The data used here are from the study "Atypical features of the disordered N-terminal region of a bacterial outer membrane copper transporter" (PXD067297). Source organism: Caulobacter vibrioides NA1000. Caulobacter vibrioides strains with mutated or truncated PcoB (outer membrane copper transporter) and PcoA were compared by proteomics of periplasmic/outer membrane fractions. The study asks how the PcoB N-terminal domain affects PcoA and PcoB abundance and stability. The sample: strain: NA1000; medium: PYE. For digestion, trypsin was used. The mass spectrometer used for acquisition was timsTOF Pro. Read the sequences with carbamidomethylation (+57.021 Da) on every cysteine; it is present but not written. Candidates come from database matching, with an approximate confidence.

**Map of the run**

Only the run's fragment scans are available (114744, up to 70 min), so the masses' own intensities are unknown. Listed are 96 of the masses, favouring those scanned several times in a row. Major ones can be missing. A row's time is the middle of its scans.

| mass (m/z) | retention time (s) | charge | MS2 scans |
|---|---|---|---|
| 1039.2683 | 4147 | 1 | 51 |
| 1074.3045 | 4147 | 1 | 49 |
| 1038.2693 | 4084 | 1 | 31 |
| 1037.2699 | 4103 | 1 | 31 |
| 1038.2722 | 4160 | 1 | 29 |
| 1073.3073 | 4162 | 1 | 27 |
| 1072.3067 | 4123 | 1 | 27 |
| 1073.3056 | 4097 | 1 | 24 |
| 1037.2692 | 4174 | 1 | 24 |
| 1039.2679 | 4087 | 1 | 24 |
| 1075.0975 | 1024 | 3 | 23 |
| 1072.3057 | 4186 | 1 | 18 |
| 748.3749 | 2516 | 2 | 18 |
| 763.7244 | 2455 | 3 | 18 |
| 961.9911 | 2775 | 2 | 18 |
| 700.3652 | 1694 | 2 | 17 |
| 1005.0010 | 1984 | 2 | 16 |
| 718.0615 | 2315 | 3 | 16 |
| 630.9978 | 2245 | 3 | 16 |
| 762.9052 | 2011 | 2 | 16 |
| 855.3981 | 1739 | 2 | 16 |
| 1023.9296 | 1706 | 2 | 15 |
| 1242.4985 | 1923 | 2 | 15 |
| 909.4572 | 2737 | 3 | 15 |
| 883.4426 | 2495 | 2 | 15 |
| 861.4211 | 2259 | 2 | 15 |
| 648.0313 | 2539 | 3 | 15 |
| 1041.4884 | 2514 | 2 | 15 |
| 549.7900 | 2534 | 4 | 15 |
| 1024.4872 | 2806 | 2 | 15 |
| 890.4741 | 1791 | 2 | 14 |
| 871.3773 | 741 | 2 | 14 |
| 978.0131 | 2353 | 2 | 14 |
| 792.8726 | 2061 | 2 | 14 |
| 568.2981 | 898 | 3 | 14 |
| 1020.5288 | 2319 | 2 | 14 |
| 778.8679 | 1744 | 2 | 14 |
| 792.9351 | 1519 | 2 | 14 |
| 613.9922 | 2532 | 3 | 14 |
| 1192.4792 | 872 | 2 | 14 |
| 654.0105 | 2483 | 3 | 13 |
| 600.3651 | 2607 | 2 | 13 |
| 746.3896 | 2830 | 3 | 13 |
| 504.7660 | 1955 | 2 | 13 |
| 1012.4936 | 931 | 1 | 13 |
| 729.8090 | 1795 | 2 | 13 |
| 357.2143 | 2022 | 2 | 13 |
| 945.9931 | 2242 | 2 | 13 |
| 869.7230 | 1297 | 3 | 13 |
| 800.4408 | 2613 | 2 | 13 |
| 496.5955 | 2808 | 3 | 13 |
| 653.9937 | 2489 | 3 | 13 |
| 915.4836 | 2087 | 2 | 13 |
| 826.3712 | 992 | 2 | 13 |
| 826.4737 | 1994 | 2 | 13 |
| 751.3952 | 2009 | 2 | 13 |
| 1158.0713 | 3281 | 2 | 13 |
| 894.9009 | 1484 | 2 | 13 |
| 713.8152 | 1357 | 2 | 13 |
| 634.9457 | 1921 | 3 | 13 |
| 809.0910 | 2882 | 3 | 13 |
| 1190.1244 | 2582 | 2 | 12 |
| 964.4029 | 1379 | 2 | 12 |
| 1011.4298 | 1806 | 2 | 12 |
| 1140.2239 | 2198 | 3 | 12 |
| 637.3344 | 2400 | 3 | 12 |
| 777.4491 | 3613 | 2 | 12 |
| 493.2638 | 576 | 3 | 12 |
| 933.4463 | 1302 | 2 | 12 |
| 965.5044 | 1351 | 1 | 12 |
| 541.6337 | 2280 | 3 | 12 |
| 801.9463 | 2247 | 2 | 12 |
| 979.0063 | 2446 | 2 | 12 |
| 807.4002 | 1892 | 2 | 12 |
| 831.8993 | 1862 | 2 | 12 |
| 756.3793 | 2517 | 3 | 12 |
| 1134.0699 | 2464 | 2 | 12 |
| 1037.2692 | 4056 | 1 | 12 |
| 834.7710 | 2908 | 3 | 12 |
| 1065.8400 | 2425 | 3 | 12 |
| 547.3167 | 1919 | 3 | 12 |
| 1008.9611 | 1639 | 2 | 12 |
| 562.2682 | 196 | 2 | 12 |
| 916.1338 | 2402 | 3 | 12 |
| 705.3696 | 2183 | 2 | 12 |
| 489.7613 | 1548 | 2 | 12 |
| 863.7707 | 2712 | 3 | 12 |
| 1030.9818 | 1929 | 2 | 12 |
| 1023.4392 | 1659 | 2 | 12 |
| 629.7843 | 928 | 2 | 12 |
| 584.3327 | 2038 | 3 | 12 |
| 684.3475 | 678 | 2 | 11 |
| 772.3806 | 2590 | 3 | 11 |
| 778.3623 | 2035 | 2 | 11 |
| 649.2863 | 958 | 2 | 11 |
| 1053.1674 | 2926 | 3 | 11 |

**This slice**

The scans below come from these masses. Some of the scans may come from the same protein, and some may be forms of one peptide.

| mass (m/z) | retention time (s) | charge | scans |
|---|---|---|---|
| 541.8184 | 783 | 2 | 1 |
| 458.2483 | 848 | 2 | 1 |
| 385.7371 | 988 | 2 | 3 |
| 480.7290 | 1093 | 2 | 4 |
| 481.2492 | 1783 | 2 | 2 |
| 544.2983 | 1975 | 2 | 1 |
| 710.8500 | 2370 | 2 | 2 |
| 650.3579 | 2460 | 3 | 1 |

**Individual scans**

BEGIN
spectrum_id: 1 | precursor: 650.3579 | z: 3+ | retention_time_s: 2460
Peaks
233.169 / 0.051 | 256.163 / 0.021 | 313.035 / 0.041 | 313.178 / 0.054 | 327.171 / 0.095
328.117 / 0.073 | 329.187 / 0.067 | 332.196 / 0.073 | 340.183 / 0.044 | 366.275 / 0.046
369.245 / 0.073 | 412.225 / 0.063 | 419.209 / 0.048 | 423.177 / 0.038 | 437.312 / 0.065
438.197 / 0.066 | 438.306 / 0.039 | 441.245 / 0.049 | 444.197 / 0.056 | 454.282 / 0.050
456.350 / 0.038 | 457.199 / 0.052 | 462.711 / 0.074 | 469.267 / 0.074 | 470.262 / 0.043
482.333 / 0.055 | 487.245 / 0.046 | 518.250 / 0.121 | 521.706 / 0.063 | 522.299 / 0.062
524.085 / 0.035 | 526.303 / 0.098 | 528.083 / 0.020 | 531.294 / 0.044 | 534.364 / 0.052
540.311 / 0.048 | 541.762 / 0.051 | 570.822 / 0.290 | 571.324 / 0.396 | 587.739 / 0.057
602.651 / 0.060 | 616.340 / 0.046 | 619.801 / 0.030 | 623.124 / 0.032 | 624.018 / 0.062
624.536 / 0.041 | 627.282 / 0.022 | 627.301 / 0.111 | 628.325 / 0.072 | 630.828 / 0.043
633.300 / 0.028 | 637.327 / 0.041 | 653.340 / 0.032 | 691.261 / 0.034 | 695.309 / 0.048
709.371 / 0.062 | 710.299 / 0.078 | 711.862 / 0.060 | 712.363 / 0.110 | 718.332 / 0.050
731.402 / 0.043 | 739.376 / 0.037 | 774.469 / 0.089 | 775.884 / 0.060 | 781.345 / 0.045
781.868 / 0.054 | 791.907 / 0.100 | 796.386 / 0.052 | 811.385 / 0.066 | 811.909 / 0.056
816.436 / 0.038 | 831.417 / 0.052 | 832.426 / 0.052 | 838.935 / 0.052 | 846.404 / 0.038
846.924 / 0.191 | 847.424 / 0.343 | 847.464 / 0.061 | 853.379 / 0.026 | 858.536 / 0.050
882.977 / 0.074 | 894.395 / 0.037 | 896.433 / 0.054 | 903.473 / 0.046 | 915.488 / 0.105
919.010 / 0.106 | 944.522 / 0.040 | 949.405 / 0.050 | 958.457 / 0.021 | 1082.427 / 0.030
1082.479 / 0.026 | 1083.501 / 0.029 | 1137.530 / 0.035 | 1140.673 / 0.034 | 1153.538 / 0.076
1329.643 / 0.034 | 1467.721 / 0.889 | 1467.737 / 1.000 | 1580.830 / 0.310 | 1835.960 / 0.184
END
Assigned peaks: 1467.737 y13, 571.324 y10(2+) M+1, 1580.830 y14, 570.822 y10(2+), 1835.960 y17, 915.488 y8, 882.977 y16(2+), 369.245 b4, 628.325 y11(2+), 522.299 y9(2+), 847.464 y15(2+), 482.333 b5, 838.935 y15-NH3(2+), 616.340 y5, 731.402 b14(2+), 816.436 y7, 256.163 b3
Leading candidate: LAALIPDDPKVAEQLAER
Estimated probability: 99%
Other candidates: n/a

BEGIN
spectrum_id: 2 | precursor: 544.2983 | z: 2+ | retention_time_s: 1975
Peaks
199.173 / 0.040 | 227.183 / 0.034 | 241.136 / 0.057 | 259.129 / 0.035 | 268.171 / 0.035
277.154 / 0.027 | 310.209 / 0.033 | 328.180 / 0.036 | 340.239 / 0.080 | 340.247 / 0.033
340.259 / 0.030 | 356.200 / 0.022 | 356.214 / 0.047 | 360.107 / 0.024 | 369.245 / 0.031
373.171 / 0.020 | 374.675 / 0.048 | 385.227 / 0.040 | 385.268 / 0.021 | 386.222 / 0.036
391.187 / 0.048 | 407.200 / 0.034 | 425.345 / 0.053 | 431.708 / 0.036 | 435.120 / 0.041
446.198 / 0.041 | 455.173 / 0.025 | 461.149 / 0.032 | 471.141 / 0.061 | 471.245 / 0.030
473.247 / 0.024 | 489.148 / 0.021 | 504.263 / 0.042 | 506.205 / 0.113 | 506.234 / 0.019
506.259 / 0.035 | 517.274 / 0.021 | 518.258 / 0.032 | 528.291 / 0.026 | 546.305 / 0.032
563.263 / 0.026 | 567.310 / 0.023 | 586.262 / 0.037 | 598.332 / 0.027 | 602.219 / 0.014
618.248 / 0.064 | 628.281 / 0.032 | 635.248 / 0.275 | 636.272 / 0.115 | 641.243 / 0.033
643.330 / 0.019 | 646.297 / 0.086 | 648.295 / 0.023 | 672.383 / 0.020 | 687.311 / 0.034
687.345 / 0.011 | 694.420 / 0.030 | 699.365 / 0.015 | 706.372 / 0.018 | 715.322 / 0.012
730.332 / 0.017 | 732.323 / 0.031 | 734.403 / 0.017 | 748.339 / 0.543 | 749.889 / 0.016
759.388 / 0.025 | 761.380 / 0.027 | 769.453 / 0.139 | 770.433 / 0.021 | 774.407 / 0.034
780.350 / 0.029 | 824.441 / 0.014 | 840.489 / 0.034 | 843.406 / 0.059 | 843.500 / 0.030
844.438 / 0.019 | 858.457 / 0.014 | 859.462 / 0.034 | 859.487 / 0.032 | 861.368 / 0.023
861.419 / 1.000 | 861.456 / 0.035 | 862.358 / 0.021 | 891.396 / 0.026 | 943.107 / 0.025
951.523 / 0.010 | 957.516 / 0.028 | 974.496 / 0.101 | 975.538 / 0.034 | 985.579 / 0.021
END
Assigned peaks: 861.419 y7, 748.339 y6, 635.248 y5, 506.205 y4, 974.496 y8, 843.406 y7-H2O, 391.187 y3, 374.675 y6(2+), 259.129 y2-NH3, 471.245 LIED internal, 340.259 b3, 489.148 EDDE internal, 373.171 y3-H2O, 730.332 y6-H2O
Leading candidate: LILIEDDEK
Estimated probability: 99%
Other candidates: n/a

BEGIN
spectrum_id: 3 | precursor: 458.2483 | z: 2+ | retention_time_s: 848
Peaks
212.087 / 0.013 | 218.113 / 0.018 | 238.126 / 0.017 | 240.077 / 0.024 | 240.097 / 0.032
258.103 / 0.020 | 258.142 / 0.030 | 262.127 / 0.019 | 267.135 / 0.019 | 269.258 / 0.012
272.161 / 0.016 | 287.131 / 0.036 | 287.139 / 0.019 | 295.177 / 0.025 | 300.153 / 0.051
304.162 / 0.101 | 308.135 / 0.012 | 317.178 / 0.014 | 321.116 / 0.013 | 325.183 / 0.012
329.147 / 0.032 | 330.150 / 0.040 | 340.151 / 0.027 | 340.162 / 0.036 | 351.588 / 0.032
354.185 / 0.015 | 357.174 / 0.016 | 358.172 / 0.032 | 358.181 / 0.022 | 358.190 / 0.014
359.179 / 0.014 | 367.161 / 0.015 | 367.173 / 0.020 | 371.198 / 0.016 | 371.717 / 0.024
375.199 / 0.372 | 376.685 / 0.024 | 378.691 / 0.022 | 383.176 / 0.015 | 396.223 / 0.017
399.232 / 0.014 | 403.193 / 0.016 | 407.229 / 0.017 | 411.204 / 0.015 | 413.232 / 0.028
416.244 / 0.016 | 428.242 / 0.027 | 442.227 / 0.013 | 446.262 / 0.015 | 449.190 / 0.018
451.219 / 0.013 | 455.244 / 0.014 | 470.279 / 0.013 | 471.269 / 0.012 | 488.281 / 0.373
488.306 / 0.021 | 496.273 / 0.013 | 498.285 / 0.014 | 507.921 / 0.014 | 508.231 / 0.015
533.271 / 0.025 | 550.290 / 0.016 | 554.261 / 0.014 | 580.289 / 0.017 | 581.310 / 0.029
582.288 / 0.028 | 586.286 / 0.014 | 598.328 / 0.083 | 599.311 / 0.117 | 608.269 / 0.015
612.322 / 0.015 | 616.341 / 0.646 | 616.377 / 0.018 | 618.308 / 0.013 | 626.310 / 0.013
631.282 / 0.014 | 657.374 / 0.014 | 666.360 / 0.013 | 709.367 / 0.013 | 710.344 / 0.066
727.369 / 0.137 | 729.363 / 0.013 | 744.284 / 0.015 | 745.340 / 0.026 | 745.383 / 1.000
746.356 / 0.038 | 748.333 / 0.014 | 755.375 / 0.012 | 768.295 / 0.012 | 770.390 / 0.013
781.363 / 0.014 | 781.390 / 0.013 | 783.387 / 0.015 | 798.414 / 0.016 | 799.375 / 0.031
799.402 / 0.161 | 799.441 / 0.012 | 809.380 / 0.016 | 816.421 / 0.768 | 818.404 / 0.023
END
Assigned peaks: 745.383 y6, 816.421 y7, 616.341 y5, 488.281 y4, 375.199 y3, 799.402 y7-NH3, 727.369 y6-H2O, 599.311 y5-NH3, 304.162 y2, 598.328 y5-H2O, 300.153 b3, 329.147 AEQ internal, 358.172 y3-NH3, 287.139 y2-NH3, 798.414 y7-H2O, 272.161 a3, 442.227 AEQL internal
Leading candidate: VAEQLAER
Estimated probability: 99%
Other candidates: n/a

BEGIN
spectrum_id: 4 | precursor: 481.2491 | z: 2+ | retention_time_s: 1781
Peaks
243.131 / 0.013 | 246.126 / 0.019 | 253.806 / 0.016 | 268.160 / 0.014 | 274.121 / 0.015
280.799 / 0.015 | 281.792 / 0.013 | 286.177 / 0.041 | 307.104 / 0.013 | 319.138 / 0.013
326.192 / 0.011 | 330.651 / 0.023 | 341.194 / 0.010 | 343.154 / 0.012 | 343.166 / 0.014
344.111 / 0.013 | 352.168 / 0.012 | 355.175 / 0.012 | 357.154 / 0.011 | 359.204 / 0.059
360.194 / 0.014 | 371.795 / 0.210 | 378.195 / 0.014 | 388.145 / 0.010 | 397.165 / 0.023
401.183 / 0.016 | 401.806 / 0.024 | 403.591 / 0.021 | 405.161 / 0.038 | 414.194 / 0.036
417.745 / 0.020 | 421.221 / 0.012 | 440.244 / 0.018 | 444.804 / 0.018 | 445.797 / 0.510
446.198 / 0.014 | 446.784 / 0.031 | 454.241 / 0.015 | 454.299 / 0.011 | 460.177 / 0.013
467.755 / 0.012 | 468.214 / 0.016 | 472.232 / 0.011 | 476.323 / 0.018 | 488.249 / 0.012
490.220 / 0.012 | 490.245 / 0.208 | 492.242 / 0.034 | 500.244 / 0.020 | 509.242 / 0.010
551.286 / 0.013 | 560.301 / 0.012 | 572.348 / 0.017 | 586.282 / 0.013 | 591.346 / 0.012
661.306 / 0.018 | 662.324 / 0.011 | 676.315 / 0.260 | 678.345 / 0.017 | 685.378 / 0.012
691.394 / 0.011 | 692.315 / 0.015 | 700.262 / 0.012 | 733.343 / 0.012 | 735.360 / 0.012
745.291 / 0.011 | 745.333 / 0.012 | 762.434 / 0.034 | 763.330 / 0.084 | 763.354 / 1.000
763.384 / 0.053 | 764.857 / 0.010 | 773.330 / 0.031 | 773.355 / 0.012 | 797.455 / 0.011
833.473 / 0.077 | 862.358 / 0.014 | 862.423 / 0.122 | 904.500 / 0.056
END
Assigned peaks: 763.354 y6, 676.315 y5, 490.245 y4, 862.423 y7, 359.204 y3, 286.177 b3, 405.161 SWM internal, 246.126 SW-CO internal, 454.241 b4-H2O, 274.121 SW internal, 472.232 y4-H2O, 341.194 y3-H2O
Leading candidate: VVSWMSPR
Estimated probability: 99%
Other candidates: n/a

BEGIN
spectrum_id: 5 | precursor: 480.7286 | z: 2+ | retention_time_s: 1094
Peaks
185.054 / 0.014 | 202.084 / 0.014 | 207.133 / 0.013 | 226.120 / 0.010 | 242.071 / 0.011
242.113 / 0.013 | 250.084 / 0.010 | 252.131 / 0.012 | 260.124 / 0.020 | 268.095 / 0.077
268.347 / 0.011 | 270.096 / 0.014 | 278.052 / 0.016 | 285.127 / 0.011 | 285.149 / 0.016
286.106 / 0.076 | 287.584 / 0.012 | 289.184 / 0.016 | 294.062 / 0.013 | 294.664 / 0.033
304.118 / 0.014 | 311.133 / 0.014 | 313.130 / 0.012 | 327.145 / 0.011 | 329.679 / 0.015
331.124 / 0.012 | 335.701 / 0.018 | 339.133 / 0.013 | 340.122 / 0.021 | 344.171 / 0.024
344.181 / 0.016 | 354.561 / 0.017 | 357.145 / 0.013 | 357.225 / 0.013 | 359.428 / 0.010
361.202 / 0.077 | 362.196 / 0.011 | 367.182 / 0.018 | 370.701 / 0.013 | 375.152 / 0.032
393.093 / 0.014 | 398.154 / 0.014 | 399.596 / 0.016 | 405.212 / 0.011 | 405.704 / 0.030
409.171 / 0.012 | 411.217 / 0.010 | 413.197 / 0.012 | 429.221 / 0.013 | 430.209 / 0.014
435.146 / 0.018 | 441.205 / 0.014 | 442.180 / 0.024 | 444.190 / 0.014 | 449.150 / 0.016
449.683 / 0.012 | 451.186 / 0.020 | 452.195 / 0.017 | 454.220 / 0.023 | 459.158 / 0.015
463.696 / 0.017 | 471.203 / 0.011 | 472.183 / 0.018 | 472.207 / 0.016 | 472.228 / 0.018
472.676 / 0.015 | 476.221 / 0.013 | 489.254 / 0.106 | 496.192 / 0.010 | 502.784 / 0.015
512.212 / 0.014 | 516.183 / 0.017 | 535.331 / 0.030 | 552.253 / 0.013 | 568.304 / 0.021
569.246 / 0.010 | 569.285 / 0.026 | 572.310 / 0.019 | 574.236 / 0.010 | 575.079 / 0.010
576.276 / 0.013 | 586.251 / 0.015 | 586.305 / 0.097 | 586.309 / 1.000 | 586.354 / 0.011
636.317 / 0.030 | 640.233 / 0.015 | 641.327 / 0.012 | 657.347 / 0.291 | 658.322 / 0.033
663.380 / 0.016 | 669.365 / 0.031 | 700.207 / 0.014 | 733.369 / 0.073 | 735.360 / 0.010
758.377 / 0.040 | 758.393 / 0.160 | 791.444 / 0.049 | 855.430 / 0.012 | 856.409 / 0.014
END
Assigned peaks: 586.309 y4, 657.347 y5, 758.393 y6, 489.254 y3, 361.202 y2, 286.106 b3-H2O, 375.152 b4, 569.285 y4-NH3, 344.171 y2-NH3, 568.304 y4-H2O, 260.124 STA internal, 472.228 y3-NH3, 285.149 y4-NH3(2+), 472.207 b5, 185.054 b2-H2O, 304.118 b3, 357.145 b4-H2O, 370.701 y6-H2O(2+), 242.113 STA-H2O internal, 226.120 PQ internal
Leading candidate: DSTAPQWR
Estimated probability: 99%
Other candidates: n/a

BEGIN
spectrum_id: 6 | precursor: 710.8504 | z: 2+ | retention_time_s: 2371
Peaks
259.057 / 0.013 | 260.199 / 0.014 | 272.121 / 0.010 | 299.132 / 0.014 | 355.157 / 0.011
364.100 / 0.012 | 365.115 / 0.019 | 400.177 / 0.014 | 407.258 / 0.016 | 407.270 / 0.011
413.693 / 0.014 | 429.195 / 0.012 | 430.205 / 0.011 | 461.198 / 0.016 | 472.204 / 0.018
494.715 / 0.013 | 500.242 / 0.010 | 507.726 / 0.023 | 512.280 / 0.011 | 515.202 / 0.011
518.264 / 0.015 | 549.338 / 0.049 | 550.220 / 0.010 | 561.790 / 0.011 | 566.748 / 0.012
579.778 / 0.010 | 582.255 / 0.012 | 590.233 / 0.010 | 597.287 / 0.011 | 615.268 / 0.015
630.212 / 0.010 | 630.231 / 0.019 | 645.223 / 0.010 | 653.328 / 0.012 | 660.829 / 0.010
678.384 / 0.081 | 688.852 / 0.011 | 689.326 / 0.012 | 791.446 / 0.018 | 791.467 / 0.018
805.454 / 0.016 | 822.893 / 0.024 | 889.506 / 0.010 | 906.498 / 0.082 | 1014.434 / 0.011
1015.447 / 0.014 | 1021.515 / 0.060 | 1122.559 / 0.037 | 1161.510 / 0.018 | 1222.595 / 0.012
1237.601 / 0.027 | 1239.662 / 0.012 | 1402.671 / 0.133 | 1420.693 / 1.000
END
Assigned peaks: 1420.693 precursor, 906.498 y8, 678.384 y6, 1021.515 y9, 549.338 y5, 1122.559 y10, 630.231 b6, 791.467 y7, 1161.510 b11, 400.177 b4, 260.199 y2, 299.132 b3, 429.195 DIEA internal, 653.328 y12-H2O(2+), 407.270 y3, 1014.434 b10, 515.202 b5, 561.790 y10(2+), 272.121 EAA internal
Leading candidate: PSNTDDIEAAFLK
Estimated probability: 99%
Other candidates: n/a

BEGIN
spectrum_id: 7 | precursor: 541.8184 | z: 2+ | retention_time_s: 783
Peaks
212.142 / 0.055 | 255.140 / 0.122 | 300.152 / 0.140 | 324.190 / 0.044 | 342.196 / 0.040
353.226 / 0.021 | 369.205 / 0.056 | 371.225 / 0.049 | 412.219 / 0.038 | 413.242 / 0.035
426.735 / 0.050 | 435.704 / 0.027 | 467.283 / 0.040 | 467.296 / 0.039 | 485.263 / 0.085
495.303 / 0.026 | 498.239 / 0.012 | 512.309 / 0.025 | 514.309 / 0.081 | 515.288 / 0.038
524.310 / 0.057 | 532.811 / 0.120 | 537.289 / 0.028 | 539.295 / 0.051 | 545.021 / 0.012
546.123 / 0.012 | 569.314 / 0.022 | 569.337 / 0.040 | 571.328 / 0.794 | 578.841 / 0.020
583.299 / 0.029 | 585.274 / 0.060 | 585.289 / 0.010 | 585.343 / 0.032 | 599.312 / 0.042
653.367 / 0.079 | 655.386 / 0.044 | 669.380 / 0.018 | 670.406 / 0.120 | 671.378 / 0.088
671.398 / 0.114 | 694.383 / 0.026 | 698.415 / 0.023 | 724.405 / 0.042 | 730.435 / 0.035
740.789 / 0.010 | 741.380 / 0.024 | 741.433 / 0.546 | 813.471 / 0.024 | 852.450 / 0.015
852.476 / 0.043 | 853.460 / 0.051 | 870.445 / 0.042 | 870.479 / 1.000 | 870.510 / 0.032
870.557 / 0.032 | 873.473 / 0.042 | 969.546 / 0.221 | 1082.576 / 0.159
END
Assigned peaks: 870.479 y8, 571.328 y5, 741.433 y7, 969.546 y9, 255.140 y2-NH3, 532.811 precursor-H2O(2+), 670.406 y6, 514.309 y4, 653.367 y6-NH3, 853.460 y8-NH3, 426.735 y8-H2O(2+), 371.225 y7(2+), 324.190 b3-H2O, 852.476 y8-H2O, 724.405 y7-NH3, 342.196 b3, 569.337 b6, 413.242 b4, 512.309 b5
Leading candidate: LVEAVGKNPR
Estimated probability: 99%
Other candidates: n/a

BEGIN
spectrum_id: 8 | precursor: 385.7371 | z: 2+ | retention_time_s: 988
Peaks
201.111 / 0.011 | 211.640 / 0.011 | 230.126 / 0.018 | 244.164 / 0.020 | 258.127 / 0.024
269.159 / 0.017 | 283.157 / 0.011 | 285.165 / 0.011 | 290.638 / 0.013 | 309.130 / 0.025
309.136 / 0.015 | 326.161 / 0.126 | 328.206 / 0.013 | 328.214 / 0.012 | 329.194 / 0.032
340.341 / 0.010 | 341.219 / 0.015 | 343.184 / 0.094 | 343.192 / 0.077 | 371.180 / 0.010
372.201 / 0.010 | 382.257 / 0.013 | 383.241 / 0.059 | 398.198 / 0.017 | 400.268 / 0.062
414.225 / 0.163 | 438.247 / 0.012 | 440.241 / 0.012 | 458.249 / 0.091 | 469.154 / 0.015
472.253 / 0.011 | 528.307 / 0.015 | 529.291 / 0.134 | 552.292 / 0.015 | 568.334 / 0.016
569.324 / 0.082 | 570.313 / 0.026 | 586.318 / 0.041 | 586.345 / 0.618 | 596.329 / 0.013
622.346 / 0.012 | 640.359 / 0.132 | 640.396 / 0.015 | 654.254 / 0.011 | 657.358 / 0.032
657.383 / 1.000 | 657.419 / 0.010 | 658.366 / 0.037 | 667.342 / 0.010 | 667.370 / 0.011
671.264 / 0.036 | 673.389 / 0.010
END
Assigned peaks: 657.383 y6, 586.345 y5, 640.359 y6-NH3, 569.324 y5-NH3, 329.194 y3, 568.334 y5-H2O, 285.165 y5-NH3(2+)
Leading candidate: IARTT[Dehydrated]AR
Estimated probability: 25%
Other candidates: IART[Dehydrated]TAR - 20%; another sequence or form - 55%

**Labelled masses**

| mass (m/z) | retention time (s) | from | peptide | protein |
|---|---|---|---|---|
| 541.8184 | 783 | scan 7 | LVEAVGKNPR | Poly(A) polymerase/tRNA-nucleotidyltransferase (A0A0H3C6S6) |
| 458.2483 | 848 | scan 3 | VAEQLAER | Poly(A) polymerase/tRNA-nucleotidyltransferase (A0A0H3C6S6) |
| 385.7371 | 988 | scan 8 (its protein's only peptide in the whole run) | IARTT[Dehydrated]AR (only a guess) | Uncharacterized protein (Q9A8W2), if the peptide is right (rests on one peptide) |
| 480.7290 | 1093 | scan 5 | DSTAPQWR | Poly(A) polymerase/tRNA-nucleotidyltransferase (A0A0H3C6S6) |
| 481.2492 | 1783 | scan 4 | VVSWMSPR | Poly(A) polymerase/tRNA-nucleotidyltransferase (A0A0H3C6S6) |
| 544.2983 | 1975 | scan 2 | LILIEDDEK | Two-component response regulator protein (A0A0H3C8Y0) |
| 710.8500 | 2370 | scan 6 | PSNTDDIEAAFLK | Two-component response regulator protein (A0A0H3C8Y0) |
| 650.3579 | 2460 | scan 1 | LAALIPDDPKVAEQLAER | Poly(A) polymerase/tRNA-nucleotidyltransferase (A0A0H3C6S6) |

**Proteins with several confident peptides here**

- Scans 1, 3, 4, 5 and 7: 5 peptides of Poly(A) polymerase/tRNA-nucleotidyltransferase (CCNA_00413, A0A0H3C6S6). These scans cover residues 269-286, 297-314 and 342-349 of its 417 residues.
- Scans 2 and 6: 2 peptides of Two-component response regulator protein (CCNA_01845, A0A0H3C8Y0). These scans cover residues 7-15 and 106-118 of its 177 residues.